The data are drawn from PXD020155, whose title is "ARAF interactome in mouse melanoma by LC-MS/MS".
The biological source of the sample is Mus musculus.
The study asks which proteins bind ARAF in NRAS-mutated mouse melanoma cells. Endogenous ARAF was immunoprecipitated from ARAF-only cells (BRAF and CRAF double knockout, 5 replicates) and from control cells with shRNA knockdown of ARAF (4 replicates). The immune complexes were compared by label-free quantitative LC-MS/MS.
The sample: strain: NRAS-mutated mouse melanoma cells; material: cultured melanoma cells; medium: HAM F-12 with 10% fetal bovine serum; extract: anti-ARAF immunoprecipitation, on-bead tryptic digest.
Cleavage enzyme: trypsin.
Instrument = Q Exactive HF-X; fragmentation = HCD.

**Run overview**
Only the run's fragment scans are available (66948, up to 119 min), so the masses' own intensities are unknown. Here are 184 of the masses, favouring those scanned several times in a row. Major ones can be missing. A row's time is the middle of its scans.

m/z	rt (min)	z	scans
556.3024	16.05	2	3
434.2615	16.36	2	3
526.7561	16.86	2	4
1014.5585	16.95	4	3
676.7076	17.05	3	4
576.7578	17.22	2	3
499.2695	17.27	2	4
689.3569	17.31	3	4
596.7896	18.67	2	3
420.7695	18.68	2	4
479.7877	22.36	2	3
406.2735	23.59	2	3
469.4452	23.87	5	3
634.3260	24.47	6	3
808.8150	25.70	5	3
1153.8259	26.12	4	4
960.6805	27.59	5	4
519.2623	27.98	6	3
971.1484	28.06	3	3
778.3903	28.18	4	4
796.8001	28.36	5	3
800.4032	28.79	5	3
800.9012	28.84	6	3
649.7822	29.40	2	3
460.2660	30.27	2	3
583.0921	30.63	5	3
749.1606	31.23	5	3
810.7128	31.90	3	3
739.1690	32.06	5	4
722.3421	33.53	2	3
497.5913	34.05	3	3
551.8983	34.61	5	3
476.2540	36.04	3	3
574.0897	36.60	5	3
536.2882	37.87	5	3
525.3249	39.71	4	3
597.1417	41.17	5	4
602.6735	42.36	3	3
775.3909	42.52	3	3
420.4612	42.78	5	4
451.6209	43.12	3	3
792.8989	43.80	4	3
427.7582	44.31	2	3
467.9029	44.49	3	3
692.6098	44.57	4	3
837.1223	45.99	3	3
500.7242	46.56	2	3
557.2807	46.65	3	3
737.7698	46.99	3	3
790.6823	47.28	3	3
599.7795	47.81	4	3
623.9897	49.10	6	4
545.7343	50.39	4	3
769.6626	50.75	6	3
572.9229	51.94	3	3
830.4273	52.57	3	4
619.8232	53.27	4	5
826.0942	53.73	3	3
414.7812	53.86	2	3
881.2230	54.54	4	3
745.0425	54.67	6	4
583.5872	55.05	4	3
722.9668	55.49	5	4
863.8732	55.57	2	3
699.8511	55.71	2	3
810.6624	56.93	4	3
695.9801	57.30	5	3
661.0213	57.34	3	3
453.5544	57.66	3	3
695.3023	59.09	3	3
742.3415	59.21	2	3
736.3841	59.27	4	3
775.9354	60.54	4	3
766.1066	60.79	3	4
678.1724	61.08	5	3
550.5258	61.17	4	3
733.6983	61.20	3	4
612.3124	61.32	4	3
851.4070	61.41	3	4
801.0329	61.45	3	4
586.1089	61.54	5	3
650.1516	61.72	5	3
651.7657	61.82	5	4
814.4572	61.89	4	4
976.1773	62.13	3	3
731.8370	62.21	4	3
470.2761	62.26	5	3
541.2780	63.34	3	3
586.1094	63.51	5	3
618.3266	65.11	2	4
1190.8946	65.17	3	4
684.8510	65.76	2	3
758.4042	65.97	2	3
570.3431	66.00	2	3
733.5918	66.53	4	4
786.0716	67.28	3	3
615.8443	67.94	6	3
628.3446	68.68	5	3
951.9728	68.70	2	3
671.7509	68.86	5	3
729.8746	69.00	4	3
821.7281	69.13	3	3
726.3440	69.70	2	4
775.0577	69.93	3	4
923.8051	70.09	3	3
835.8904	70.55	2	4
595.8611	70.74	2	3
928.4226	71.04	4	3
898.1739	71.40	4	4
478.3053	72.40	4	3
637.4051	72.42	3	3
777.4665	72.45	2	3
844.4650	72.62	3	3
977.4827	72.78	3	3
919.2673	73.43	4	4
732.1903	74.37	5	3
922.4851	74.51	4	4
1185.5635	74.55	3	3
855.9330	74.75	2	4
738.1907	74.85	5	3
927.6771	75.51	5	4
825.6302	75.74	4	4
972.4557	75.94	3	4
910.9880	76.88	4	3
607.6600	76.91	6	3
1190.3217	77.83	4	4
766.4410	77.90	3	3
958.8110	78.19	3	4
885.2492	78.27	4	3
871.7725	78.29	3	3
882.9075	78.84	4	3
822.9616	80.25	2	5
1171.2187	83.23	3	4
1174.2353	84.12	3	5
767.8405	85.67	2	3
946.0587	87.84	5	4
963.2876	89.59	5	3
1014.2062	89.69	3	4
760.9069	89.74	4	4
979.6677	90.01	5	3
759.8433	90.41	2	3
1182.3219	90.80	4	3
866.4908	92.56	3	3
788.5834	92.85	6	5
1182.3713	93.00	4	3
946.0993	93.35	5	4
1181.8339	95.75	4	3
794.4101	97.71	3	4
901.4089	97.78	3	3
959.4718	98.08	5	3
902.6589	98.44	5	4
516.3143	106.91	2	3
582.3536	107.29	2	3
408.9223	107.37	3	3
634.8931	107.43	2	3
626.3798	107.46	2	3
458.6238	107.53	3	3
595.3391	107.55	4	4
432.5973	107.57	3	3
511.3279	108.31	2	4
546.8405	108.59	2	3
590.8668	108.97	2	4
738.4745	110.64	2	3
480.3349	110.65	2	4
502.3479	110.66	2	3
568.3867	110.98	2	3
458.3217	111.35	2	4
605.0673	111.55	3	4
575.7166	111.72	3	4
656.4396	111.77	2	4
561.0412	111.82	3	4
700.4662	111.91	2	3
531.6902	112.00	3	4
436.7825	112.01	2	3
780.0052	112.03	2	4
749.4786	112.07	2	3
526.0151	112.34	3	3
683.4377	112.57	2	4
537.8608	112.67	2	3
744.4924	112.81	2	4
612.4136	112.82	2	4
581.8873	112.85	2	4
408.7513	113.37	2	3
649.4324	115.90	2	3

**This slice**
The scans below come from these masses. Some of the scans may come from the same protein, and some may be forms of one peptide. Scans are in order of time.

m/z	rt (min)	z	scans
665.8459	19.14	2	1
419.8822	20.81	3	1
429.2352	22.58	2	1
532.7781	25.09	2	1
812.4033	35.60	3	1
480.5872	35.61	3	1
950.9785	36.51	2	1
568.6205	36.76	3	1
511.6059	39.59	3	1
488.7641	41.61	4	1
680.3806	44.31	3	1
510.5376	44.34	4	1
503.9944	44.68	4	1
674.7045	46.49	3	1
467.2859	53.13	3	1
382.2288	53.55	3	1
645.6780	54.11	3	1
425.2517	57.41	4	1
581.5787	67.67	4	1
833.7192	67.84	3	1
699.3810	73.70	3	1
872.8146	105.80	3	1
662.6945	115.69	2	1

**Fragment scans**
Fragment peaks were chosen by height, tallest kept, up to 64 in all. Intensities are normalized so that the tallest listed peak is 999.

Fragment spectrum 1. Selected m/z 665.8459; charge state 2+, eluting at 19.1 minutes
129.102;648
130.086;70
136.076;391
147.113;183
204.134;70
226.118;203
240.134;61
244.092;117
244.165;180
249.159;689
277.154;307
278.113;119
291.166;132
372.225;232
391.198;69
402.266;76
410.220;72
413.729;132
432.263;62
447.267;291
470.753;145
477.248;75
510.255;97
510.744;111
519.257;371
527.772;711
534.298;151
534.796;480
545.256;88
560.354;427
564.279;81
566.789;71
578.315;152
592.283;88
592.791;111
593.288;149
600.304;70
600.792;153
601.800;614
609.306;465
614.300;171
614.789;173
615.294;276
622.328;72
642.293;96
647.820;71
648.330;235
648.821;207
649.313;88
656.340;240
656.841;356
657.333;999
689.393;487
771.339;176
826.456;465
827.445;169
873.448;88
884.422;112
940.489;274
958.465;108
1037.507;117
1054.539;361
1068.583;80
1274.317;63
Likeliest peptide: LYNNHEIRSGK, very strong, 99%
Peak labels: 657.333: precursor-NH3^2+, 527.772: y9^2+, 249.159: a2, 129.102: y1-H2O, 689.393: y6, 609.306: y10^2+, 826.456: y7, 560.354: y5, 136.076: imm(Y), 519.257: y9-NH3^2+, 1054.539: y9, 656.841: precursor-H2O^2+, 277.154: b2, 447.267: y4, 940.489: y8, 147.113: y1, 771.339: b6, 614.300: a5, 600.792: y10-NH3^2+, 593.288: b10^2+ iso1, 470.753: y8^2+, 291.166: y3, 413.729: y7^2+, 278.113: internal YN, 1037.507: y9-NH3, 884.422: b7, 592.791: b10^2+, 642.293: b5, 564.279: b9^2+, 130.086: y1-NH3, 600.304: y10-H2O^2+, 204.134: y2, 391.198: b3

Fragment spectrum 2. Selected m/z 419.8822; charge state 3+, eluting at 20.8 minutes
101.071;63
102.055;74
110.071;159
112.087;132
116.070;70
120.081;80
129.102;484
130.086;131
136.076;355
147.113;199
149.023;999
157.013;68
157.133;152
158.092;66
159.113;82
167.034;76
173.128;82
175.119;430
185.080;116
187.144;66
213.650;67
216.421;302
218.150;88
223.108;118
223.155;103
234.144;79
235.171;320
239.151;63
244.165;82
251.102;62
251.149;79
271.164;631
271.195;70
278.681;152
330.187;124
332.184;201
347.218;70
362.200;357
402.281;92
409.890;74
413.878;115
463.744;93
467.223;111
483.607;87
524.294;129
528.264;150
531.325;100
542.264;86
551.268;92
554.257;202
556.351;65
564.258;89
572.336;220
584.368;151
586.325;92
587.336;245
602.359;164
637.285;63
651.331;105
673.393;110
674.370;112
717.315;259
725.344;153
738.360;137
Likeliest peptide: LRRDYSYER, very strong, 99%
Peak labels: 271.164: b4^2+, 175.119: y1, 136.076: imm(Y), 717.315: y5, 554.257: y4, 112.087: imm(R-NH3), 524.294: b4-NH3, 413.878: precursor-H2O^3+, 467.223: y3, 542.264: b8^2+, 102.055: imm(E), 213.650: b3^2+, 158.092: y1-NH3

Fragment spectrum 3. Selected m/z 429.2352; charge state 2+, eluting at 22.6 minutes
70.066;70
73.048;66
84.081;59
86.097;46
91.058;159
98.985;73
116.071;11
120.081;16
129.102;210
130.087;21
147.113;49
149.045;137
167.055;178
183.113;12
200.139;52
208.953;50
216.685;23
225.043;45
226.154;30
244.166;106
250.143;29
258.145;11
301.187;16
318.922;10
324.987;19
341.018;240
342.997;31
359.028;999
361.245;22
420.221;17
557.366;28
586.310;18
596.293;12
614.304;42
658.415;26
Likeliest peptide: RSWPSPK, moderate, 80%
Peak labels: 129.102: y1-H2O, 244.166: y2, 70.066: imm(P), 84.081: imm(K-NH3), 147.113: y1, 614.304: b5, 226.154: y2-H2O, 130.087: y1-NH3, 586.310: a5, 596.293: b5-H2O
Likely also present: AKTPVTLK, 2+, precursor 429.28. Ions: 200.139: b2, 301.187: b3, 361.245: y3, 557.366: y5, 658.415: y6

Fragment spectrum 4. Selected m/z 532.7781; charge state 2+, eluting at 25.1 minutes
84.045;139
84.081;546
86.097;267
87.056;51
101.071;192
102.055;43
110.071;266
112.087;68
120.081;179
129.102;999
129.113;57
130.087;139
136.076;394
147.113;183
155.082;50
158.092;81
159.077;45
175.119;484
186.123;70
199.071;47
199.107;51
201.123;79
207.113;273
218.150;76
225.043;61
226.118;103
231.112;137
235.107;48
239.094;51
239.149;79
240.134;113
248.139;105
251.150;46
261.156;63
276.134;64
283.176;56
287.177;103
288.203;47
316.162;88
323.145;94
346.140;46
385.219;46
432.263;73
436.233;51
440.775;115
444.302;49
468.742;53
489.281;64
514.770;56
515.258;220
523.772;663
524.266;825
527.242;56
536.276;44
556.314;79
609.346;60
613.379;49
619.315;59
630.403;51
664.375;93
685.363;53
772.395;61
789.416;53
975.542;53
Likeliest peptide: QFSEERIR, very strong, 99%
Peak labels: 524.266: precursor-NH3^2+, 523.772: precursor-H2O^2+, 175.119: y1, 86.097: imm(L/I), 101.071: a1, 120.081: imm(F), 84.045: imm(E-H2O), 248.139: a2, 287.177: y4^2+, 158.092: y1-NH3, 112.087: imm(R-NH3), 276.134: b2, 772.395: y6-NH3, 129.113: imm(R), 685.363: y5-NH3, 789.416: y6, 444.302: y3, 288.203: y2, 346.140: b3-NH3, 102.055: imm(E)

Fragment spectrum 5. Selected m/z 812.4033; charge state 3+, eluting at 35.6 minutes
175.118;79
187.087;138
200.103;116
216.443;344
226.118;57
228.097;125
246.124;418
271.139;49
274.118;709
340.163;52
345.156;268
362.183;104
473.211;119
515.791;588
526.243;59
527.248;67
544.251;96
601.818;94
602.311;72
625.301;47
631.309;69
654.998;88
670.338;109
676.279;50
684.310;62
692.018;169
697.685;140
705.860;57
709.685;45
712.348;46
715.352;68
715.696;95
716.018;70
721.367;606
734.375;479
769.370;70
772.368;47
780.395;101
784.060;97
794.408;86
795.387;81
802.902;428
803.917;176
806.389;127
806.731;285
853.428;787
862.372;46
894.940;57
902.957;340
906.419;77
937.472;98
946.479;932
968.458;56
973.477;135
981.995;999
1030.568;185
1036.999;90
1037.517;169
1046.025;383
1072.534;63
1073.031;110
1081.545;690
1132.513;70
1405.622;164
Likeliest peptide: SWAQASVTHGAHGDGGRASNLLSR, very strong, 99%
Peak labels: 981.995: y20^2+, 946.479: y19^2+, 853.428: y17^2+, 274.118: b2, 1081.545: y22^2+, 721.367: y22^3+, 515.791: y10^2+, 734.375: y15^2+, 802.902: y16^2+, 246.124: a2, 1046.025: y21^2+, 902.957: y18^2+, 806.731: precursor-NH3^3+, 345.156: b3, 1030.568: y10, 1037.517: y21-NH3^2+, 1405.622: b14, 697.685: y21^3+, 973.477: y20-NH3^2+, 806.389: precursor-H2O^3+, 473.211: b4, 200.103: internal AQ, 1073.031: y22-NH3^2+, 670.338: y13^2+, 937.472: y19-H2O^2+, 544.251: b5, 601.818: y12^2+, 175.118: y1, 1072.534: y22-H2O^2+, 526.243: b5-H2O, 705.860: y14^2+, 968.458: b9, 271.139: internal AQA, 712.348: b7-H2O

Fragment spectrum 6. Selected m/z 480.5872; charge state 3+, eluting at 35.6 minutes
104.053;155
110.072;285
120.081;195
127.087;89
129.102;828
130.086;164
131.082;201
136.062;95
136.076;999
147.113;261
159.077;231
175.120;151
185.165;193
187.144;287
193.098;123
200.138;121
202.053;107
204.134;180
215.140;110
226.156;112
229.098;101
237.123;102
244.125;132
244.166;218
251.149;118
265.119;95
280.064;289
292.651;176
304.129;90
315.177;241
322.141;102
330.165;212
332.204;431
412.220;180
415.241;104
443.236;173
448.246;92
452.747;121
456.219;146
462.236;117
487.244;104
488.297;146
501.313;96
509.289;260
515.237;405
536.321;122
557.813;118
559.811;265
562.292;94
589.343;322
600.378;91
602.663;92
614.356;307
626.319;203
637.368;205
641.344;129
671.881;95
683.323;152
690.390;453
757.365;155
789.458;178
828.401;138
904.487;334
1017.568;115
Likeliest peptide: TGYTLDVTTGQRK, very strong, 99%
Peak labels: 136.076: imm(Y), 129.102: y1-H2O, 690.390: y6, 904.487: y8, 589.343: y5, 559.811: y10^2+, 147.113: y1, 509.289: y9^2+, 159.077: b2, 330.165: internal TLD, 131.082: a2, 789.458: y7, 443.236: internal TGQR, 130.086: y1-NH3, 488.297: y4, 641.344: y11^2+, 452.747: y8^2+, 1017.568: y9, 322.141: b3, 304.129: b3-H2O

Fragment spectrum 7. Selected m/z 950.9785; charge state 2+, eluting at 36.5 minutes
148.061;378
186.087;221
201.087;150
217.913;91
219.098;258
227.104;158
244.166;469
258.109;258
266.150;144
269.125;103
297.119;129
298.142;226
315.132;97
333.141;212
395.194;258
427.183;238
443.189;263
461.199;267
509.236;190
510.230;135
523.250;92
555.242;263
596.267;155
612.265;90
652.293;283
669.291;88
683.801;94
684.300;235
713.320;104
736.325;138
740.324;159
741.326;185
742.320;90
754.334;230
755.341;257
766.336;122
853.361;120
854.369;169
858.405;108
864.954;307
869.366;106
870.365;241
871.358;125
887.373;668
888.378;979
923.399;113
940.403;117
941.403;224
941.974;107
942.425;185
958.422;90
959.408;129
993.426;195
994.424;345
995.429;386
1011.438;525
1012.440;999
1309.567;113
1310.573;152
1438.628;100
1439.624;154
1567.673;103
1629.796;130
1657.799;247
Likeliest peptide: GDGVGSTRQPPSQGLGYPK, weak, 60%
Peak labels: 244.166: y2, 864.954: y17^2+, 1657.799: b17, 1629.796: a17, 858.405: b9, 941.974: precursor-H2O^2+, 713.320: b8-NH3
Likely also present: AADPPAENSSAPEAEQGGAE, 2+, precursor 949.41. Ions: 148.061: y1, 219.098: y2, 258.109: b3, 333.141: y4, 461.199: y5, 523.250: b6, 652.293: b7, 766.336: b8, 887.373: y9, 940.403: b10, 1011.438: b11

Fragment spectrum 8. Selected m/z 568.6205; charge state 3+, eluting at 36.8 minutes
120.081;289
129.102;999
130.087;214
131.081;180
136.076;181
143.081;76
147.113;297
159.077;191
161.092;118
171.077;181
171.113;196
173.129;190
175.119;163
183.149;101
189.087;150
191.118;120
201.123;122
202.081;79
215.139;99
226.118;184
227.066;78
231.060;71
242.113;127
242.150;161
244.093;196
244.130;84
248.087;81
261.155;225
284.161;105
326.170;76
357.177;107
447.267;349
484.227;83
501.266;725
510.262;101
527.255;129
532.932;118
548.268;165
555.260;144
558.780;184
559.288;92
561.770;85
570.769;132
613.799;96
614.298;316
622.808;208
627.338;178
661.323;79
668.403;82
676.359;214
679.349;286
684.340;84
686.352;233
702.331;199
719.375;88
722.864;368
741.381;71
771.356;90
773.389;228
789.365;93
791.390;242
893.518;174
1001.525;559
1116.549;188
Likeliest peptide: ASTSLQDPLDKTGENK, very strong, 99%
Peak labels: 129.102: y1-H2O, 501.266: y9^2+, 1001.525: y9, 722.864: y13^2+, 614.298: y11-NH3^2+, 147.113: y1, 679.349: y12^2+, 791.390: y7, 773.389: y14^2+, 261.155: y2, 676.359: y6, 130.087: y1-NH3, 622.808: y11^2+, 244.093: internal QD, 159.077: b2, 173.129: internal SL-CO, 1116.549: y10, 558.780: y10^2+, 171.077: internal ST-H2O, 131.081: y2^2+, 548.268: y5, 242.150: internal LQ, 189.087: internal ST, 242.113: b3-H2O, 201.123: internal SL, 161.092: internal ST-CO, 357.177: internal LQD, 613.799: y11-H2O^2+, 244.130: y2-NH3, 326.170: internal DPL

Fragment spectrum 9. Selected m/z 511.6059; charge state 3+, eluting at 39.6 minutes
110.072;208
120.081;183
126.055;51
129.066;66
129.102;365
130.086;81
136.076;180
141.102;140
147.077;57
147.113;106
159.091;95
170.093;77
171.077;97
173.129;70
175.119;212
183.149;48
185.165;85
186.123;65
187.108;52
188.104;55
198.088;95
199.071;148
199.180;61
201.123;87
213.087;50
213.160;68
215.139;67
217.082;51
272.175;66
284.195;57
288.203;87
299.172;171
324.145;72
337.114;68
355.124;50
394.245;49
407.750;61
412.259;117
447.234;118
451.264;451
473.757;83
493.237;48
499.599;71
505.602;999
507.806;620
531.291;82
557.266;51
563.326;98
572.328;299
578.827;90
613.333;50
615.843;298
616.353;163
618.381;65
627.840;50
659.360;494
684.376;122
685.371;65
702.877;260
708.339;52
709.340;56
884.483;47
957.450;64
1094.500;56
Likeliest peptide: QSSSEISLAVERAR, very strong, 99%
Peak labels: 505.602: precursor-H2O^3+, 507.806: y9^2+, 659.360: y12^2+, 451.264: y8^2+, 572.328: y10^2+, 615.843: y11^2+, 702.877: y13^2+, 175.119: y1, 199.071: b2-NH3, 684.376: y6-NH3, 563.326: y10-H2O^2+, 198.088: b2-H2O, 201.123: internal IS, 173.129: internal IS-CO, 407.750: y7^2+, 284.195: internal LAV, 188.104: a2, 217.082: internal SE

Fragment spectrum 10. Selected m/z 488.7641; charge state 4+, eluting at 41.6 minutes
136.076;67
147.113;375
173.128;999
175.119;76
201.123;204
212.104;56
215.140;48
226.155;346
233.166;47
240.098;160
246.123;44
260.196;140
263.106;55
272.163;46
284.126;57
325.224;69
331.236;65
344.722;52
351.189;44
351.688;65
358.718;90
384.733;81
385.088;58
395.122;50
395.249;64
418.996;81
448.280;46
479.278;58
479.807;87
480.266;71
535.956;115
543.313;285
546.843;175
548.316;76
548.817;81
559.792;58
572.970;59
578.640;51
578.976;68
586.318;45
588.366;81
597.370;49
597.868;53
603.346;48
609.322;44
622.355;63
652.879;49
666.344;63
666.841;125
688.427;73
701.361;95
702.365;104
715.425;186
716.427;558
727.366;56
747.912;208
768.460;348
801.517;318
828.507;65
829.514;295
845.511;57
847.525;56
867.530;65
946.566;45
Likeliest peptide: SLEQGDETPKVPKPDALK, very strong, 99%
Peak labels: 173.128: a2, 147.113: y1, 768.460: y7, 226.155: internal PK, 543.313: y5, 747.912: y14^2+, 201.123: b2, 546.843: y10^2+, 260.196: y2, 384.733: y7^2+, 588.366: y11-H2O^2+, 325.224: internal PKV, 331.236: y3, 867.530: y8, 622.355: internal PKPDAL, 284.126: internal PDA, 597.868: y11^2+ iso1, 597.370: y11^2+, 652.879: y12-H2O^2+, 272.163: y5^2+

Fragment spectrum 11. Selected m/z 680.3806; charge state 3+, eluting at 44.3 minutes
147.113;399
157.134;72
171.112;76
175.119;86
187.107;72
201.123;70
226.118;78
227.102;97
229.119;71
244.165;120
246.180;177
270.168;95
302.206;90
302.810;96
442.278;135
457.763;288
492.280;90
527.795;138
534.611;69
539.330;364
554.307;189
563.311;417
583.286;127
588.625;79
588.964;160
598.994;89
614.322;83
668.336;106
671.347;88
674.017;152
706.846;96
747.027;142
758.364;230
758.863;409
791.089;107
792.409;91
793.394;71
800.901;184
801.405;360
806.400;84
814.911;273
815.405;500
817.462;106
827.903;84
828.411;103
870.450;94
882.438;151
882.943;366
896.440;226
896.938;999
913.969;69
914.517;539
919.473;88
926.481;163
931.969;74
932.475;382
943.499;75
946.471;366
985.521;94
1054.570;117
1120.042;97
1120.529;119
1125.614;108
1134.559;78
Likeliest peptide: AIHRIYGDKAPEVIESLK, strong, 90%
Peak labels: 914.517: y8, 563.311: b10^2+, 147.113: y1, 457.763: y8^2+, 554.307: b10-H2O^2+, 926.481: b8, 527.795: b9^2+, 1054.570: b9, 1125.614: b10, 817.462: y7, 157.134: a2

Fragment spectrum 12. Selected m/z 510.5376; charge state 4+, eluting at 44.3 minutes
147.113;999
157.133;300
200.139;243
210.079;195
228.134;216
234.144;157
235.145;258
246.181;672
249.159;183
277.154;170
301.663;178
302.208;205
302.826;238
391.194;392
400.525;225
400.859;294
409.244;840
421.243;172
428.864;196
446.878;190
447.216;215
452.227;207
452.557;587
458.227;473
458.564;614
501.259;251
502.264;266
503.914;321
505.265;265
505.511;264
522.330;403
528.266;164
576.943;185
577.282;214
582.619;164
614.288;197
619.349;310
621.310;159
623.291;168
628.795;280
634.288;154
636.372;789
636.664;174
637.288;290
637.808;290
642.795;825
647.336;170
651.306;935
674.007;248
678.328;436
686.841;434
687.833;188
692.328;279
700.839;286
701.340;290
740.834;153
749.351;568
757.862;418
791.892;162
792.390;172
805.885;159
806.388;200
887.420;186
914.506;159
Likeliest peptide: AIHRIYGDKAPEVIESLK, weak, 60%
Peak labels: 147.113: y1, 409.244: y7^2+, 157.133: a2, 914.506: y8

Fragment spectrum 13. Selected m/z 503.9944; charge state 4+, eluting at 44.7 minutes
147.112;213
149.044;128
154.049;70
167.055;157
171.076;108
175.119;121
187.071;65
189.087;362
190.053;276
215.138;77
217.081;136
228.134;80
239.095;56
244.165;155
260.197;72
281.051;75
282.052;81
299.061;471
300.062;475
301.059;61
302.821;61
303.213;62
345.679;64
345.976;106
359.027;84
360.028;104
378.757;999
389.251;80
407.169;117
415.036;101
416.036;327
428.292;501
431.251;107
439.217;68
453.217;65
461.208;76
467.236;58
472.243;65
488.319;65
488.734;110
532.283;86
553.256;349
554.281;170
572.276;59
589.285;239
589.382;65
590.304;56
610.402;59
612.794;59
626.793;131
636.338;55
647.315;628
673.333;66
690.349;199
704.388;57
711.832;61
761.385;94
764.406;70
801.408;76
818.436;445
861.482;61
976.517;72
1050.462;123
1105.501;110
Likeliest peptide: GDYHRYLAEFATGNDRK, very strong, 99%
Peak labels: 553.256: b9^2+, 147.112: y1, 690.349: y6, 626.793: b10^2+, 488.734: b8^2+, 1105.501: b9, 761.385: y7, 532.283: y4, 453.217: b7^2+, 345.679: y6^2+, 303.213: y2, 572.276: y5-NH3

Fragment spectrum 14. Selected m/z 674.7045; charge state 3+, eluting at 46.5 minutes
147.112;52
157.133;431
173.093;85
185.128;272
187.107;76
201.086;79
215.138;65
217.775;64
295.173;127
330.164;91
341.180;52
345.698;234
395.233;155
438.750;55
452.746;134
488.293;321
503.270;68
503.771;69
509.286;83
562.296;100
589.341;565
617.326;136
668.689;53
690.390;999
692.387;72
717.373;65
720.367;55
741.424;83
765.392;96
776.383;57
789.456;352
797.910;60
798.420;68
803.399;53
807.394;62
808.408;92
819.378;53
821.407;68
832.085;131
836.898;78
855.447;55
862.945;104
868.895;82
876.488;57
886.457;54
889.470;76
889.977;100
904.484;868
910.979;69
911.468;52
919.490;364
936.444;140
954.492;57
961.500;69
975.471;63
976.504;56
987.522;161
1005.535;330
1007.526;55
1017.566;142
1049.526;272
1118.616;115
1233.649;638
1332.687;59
Relative to scan 6, this peptide measures about 582.35 Da heavier. The peaks in common include scan 6's y1, y4, y5, y6, y7, y9 and y9^2+. Moved by the same mass: scan 6's b2 to 741.424 (b7 here), b3 to 904.484 (b8 here).
Likeliest peptide: ALLERTGYTLDVTTGQRK, very strong, 99%
Peak labels: 690.390: y6, 904.484: b8, 1233.649: b11, 589.341: y5, 157.133: a2, 919.490: y16^2+, 789.456: y7, 1005.535: b9, 488.293: y4, 185.128: b2, 345.698: y6^2+, 987.522: b9-H2O, 395.233: y7^2+, 1017.566: y9, 617.326: b11^2+, 452.746: b8^2+, 295.173: y5^2+, 1118.616: b10, 862.945: y15^2+, 330.164: internal TLD, 509.286: y9^2+, 741.424: b7, 910.979: y16-NH3^2+, 503.771: b9^2+ iso1, 503.270: b9^2+, 798.420: y14^2+, 215.138: internal TL, 876.488: a8, 147.112: y1

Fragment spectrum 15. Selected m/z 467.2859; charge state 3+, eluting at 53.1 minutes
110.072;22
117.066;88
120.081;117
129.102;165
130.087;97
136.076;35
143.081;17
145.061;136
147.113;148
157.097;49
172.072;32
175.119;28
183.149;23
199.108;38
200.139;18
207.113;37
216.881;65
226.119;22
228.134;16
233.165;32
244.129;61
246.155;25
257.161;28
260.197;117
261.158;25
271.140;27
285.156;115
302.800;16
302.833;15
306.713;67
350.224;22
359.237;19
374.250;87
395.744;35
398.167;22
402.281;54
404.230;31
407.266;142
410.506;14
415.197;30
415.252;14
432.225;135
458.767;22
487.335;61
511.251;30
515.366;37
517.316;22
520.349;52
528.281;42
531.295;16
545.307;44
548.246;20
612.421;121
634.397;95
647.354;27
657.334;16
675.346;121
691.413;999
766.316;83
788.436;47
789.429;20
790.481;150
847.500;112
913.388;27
Likeliest peptide: LERFEIPIKVR, strong, 90%
Peak labels: 675.346: b5, 612.421: y5, 120.081: imm(F), 306.713: y5^2+, 402.281: y3, 788.436: b6, 515.366: y4, 257.161: y2-NH3, 175.119: y1, 647.354: a5, 657.334: b5-H2O
Likely also present: SMRFEDFLARK, 3+, precursor 467.24. Ions: 147.113: y1, 374.250: y3, 487.335: y4, 766.316: b6, 913.388: b7

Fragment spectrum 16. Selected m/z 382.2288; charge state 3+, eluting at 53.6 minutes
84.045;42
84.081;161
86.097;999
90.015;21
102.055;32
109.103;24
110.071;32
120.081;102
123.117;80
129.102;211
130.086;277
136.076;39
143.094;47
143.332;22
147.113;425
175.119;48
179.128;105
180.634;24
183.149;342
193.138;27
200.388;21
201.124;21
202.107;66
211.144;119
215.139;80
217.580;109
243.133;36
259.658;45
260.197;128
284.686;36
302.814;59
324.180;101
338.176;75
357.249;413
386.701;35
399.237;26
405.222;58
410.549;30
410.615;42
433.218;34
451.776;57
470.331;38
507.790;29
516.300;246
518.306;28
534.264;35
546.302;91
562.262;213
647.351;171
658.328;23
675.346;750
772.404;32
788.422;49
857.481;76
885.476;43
Relative to scan 15, this peptide measures about 255.17 Da lighter. Recurring here: that scan's b5 and b6. Moved by the same mass, divided by the ion's charge: that scan's y3 to 147.113 (y1 here), y4 to 260.197 (y2 here), y5 to 357.249 (y3 here), y5^2+ to 179.128 (y3^2+ here).
Likeliest peptide: LERFEIPIK, very strong, 99%
Peak labels: 86.097: imm(L/I), 675.346: b5, 147.113: y1, 357.249: y3, 183.149: internal IP-CO, 130.086: y1-NH3, 516.300: y8^2+, 562.262: internal ERFE, 129.102: y1-H2O, 647.351: a5, 84.081: imm(K-NH3), 260.197: y2, 211.144: internal IP, 179.128: y3^2+, 120.081: imm(F), 546.302: b4, 215.139: a2, 857.481: a7, 338.176: b5^2+, 451.776: y7^2+, 788.422: b6, 885.476: b7, 84.045: imm(E-H2O), 470.331: y4, 243.133: b2, 433.218: internal ERF, 102.055: imm(E), 507.790: y8-NH3^2+, 518.306: a4, 399.237: b3

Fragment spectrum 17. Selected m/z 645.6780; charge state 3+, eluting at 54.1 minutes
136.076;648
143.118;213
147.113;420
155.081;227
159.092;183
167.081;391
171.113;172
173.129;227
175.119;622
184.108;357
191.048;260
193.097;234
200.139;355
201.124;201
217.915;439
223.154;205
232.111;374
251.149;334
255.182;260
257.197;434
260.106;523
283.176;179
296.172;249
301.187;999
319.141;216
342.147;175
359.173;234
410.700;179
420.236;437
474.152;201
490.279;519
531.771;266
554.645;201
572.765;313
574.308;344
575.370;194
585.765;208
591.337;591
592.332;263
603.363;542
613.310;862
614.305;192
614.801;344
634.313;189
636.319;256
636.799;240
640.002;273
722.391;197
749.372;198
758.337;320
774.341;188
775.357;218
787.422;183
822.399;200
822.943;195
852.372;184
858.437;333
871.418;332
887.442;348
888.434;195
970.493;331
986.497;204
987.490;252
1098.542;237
Likeliest peptide: SGEAAARDIVQFVPYRR, strong, 90%
Peak labels: 136.076: imm(Y), 175.119: y1, 591.337: y4, 574.308: y4-NH3, 614.801: b12-NH3^2+, 871.418: b9, 970.493: b10, 758.337: b8, 640.002: precursor-NH3^3+, 296.172: y4^2+, 1098.542: b11, 554.645: y14^3+, 822.943: y14-NH3^2+, 614.305: b12-H2O^2+, 787.422: y13-NH3^2+

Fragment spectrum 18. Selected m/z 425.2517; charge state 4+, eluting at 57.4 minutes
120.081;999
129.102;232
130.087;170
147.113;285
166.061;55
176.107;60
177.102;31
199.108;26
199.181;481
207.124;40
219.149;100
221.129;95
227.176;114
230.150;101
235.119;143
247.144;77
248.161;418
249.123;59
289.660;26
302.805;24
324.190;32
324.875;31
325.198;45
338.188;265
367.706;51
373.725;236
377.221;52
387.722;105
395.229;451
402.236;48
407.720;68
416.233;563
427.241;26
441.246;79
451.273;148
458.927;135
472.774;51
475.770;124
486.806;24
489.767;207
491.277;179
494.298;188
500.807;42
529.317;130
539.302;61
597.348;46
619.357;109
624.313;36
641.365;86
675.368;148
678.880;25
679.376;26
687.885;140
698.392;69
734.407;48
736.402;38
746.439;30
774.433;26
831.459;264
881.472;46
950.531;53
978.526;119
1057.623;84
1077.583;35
Likeliest peptide: LLPHIRGNVGFVFTK, very strong, 99%
Peak labels: 120.081: imm(F), 199.181: a2, 395.229: y3, 248.161: y2, 147.113: y1, 129.102: y1-H2O, 494.298: y4, 491.277: y13^3+, 130.087: y1-NH3, 451.273: b8^2+, 675.368: internal PHIRGN, 235.119: internal PH, 687.885: y12^2+, 458.927: y12^3+, 529.317: b10^2+, 227.176: b2, 619.357: y11^2+, 230.150: y2-H2O, 219.149: internal FV-CO, 221.129: internal FT-CO, 641.365: y5, 1057.623: b10, 247.144: internal FV, 698.392: y6, 249.123: internal FT, 377.221: y3-H2O, 402.236: b11^3+, 500.807: b9^2+, 207.124: internal PH-CO, 427.241: internal RGNV, 679.376: y12-NH3^2+, 678.880: y12-H2O^2+

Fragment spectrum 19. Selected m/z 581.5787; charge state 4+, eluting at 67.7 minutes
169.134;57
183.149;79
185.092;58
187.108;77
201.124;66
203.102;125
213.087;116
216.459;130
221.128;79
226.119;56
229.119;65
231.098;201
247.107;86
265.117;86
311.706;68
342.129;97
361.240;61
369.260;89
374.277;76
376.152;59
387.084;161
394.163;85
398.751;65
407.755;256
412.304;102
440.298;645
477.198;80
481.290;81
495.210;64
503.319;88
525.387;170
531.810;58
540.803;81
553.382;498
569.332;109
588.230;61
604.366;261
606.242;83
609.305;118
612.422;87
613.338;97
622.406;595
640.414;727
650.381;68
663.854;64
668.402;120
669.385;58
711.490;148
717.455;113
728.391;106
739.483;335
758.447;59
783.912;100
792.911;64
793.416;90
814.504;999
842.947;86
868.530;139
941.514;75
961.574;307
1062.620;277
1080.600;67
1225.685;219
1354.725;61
Likeliest peptide: RVLALSVETEYTFPLTEKVK, very strong, 99%
Peak labels: 814.504: y7, 640.414: b6, 440.298: b4, 622.406: b6-H2O, 553.382: b5, 739.483: b7, 961.574: y8, 1062.620: y9, 604.366: y5, 407.755: y7^2+, 1225.685: y10, 231.098: internal ET, 525.387: a5, 711.490: a7, 868.530: b8, 203.102: internal ET-CO, 668.402: internal PLTEKV, 213.087: internal ET-H2O, 717.455: y6, 569.332: internal PLTEK, 728.391: y12^2+, 412.304: a4, 783.912: y13-H2O^2+, 793.416: y13^2+ iso1, 369.260: b3, 503.319: y4, 612.422: a6, 265.117: internal YT, 247.107: internal YT-H2O, 394.163: internal TEY, 540.803: b10-H2O^2+, 481.290: y8^2+, 187.108: internal SV, 374.277: y3, 311.706: b6-H2O^2+, 1080.600: b10-H2O, 201.124: internal LS, 229.119: internal VE, 398.751: y7-H2O^2+, 792.911: y13^2+, 495.210: internal TEYT, 1354.725: y11, 361.240: b7-H2O^2+, 376.152: internal TEY-H2O, 531.810: y9^2+

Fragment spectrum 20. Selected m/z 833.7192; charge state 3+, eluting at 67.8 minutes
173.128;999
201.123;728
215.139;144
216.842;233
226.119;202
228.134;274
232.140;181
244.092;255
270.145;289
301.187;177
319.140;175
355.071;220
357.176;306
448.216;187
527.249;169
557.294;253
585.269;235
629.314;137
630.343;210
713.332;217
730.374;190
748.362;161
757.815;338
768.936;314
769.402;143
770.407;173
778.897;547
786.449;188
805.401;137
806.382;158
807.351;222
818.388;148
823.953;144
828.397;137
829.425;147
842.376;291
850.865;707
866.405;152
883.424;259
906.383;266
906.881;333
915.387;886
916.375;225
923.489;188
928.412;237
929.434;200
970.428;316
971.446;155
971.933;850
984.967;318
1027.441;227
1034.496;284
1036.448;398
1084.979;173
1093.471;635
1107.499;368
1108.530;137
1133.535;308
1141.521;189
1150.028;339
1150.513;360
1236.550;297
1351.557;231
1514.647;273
Likeliest peptide: SLLNEIESVYDEHQEQHSEGR, very strong, 99%
Peak labels: 173.128: a2, 915.387: y15^2+, 971.933: y16^2+, 201.123: b2, 850.865: y14^2+, 1093.471: y18^2+, 1036.448: y17^2+, 1107.499: y9, 1150.028: y19^2+, 757.815: y12^2+, 906.881: y15-NH3^2+, 970.428: y8, 357.176: internal LNE, 1236.550: y10, 842.376: y7, 228.134: internal LN, 906.383: y15-H2O^2+, 244.092: internal NE, 557.294: b5, 585.269: y5, 1351.557: y11, 1027.441: y17-H2O^2+, 807.351: y13^2+, 713.332: y6, 448.216: y4, 232.140: y2

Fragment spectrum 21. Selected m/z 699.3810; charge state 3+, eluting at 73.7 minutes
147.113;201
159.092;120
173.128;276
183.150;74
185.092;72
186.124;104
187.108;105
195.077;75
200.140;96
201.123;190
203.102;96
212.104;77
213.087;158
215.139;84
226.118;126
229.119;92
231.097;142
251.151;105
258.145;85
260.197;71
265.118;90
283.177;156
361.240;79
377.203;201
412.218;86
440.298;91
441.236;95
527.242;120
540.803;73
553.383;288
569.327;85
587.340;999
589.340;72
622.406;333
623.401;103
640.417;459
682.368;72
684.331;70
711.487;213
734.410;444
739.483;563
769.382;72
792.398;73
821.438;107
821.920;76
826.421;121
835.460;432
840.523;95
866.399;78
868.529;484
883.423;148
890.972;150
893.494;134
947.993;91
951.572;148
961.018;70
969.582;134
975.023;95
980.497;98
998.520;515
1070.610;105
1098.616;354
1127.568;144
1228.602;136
Compared with scan 19, this peptide measures about 227.16 Da lighter. The peaks in common include scan 19's b4, b5, b6, b7 and b8. Moved by the same mass: scan 19's y3 to 147.113 (y1 here), y5 to 377.203 (y3 here), y7 to 587.340 (y5 here), y8 to 734.410 (y6 here), y9 to 835.460 (y7 here).
Likeliest peptide: RVLALSVETEYTFPLTEK, very strong, 99%
Peak labels: 587.340: y5, 739.483: b7, 998.520: y8, 868.529: b8, 640.417: b6, 734.410: y6, 835.460: y7, 1098.616: b10, 622.406: b6-H2O, 553.383: b5, 173.128: internal LS-CO, 711.487: a7, 147.113: y1, 377.203: y3, 201.123: internal LS, 213.087: internal ET-H2O, 951.572: b9-H2O, 1127.568: y9, 231.097: internal ET, 1228.602: y10, 969.582: b9, 187.108: internal SV, 203.102: internal ET-CO, 441.236: internal PLTE, 229.119: internal VE, 440.298: b4, 265.118: internal YT, 569.327: y5-H2O, 258.145: y2-H2O, 215.139: internal LT, 361.240: b7-H2O^2+, 540.803: b10-H2O^2+

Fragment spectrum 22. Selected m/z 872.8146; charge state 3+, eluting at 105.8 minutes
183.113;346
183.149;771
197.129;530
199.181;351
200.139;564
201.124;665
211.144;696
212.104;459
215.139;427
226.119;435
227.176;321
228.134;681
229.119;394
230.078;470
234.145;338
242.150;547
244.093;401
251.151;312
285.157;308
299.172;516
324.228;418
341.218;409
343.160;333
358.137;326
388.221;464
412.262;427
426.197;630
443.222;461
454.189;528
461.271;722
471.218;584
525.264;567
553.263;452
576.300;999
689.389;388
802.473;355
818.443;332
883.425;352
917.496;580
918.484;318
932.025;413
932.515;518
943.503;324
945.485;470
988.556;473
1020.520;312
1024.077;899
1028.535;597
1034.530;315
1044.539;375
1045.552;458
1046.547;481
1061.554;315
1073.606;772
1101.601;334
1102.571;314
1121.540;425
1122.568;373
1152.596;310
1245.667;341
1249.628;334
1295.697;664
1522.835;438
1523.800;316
Likeliest peptide: no reliable match

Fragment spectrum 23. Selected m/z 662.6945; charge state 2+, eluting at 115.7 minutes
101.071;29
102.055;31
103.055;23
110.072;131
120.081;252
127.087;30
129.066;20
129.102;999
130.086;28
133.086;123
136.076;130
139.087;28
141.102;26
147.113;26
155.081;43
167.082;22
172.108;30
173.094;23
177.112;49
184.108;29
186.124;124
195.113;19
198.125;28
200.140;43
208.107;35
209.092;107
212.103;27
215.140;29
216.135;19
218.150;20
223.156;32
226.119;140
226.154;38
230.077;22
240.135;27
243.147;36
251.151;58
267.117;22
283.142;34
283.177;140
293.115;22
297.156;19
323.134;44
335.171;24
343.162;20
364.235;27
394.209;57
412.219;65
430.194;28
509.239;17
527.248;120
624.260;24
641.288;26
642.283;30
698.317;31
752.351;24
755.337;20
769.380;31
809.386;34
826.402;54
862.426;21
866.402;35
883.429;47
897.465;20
Likeliest peptide: no peptide assigned

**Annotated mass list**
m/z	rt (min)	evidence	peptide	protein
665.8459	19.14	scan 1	LYNNHEIRSGK	Syncrip
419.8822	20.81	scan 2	LRRDYSYER	Prrc2a
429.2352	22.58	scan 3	RSWPSPK (uncertain)	Prrc2a, if the peptide is right
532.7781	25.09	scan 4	QFSEERIR	Fen1
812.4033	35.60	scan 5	SWAQASVTHGAHGDGGRASNLLSR	Prrc2a
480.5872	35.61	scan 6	TGYTLDVTTGQRK	Syncrip
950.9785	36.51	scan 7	GDGVGSTRQPPSQGLGYPK (uncertain)	Prrc2a, if the peptide is right
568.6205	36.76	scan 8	ASTSLQDPLDKTGENK	Stau2
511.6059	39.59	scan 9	QSSSEISLAVERAR	Prrc2a
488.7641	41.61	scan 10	SLEQGDETPKVPKPDALK	Prrc2a
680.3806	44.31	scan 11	AIHRIYGDKAPEVIESLK	Sin3b
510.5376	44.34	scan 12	AIHRIYGDKAPEVIESLK (uncertain)	Sin3b, if the peptide is right
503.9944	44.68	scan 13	GDYHRYLAEFATGNDRK	Ywhae
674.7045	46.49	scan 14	ALLERTGYTLDVTTGQRK	Syncrip
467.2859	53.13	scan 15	LERFEIPIKVR	Acsl4
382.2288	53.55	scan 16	LERFEIPIK	Acsl4
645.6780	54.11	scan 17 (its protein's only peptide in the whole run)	SGEAAARDIVQFVPYRR	Cpne1 (rests on one peptide)
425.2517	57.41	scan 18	LLPHIRGNVGFVFTK	Rplp0
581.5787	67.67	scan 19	RVLALSVETEYTFPLTEKVK	Rplp0
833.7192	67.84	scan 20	SLLNEIESVYDEHQEQHSEGR	Sin3b
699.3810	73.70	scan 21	RVLALSVETEYTFPLTEK	Rplp0
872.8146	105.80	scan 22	unassigned	-
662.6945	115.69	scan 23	unassigned	-

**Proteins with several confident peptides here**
- Scans 1, 6 and 14: 3 peptides of Heterogeneous nuclear ribonucleoprotein Q (Syncrip, Q7TMK9). These scans cover residues 126-143 and 222-232 of its 623 residues.
- Scans 2, 5, 9 and 10: 4 peptides of Protein PRRC2A (Prrc2a, Q7TSC1). These scans cover residues 141-164, 453-466, 967-984 and 1007-1015 of its 2158 residues. Scans 3 and 7 may belong here too.
- Scans 11 and 20: 2 peptides of Paired amphipathic helix protein Sin3b (Sin3b, Q62141). These scans cover residues 502-519 and 582-602 of its 1098 residues. Scan 12 may belong here too.
- Scans 15 and 16: 2 peptides of Long-chain-fatty-acid--CoA ligase 4 (Acsl4, Q9QUJ7). These scans cover residues 662-672 of its 711 residues.
- Scans 18, 19 and 21: 3 peptides of Large ribosomal subunit protein uL10 (Rplp0, P14869). These scans cover residues 78-92 and 247-266 of its 317 residues.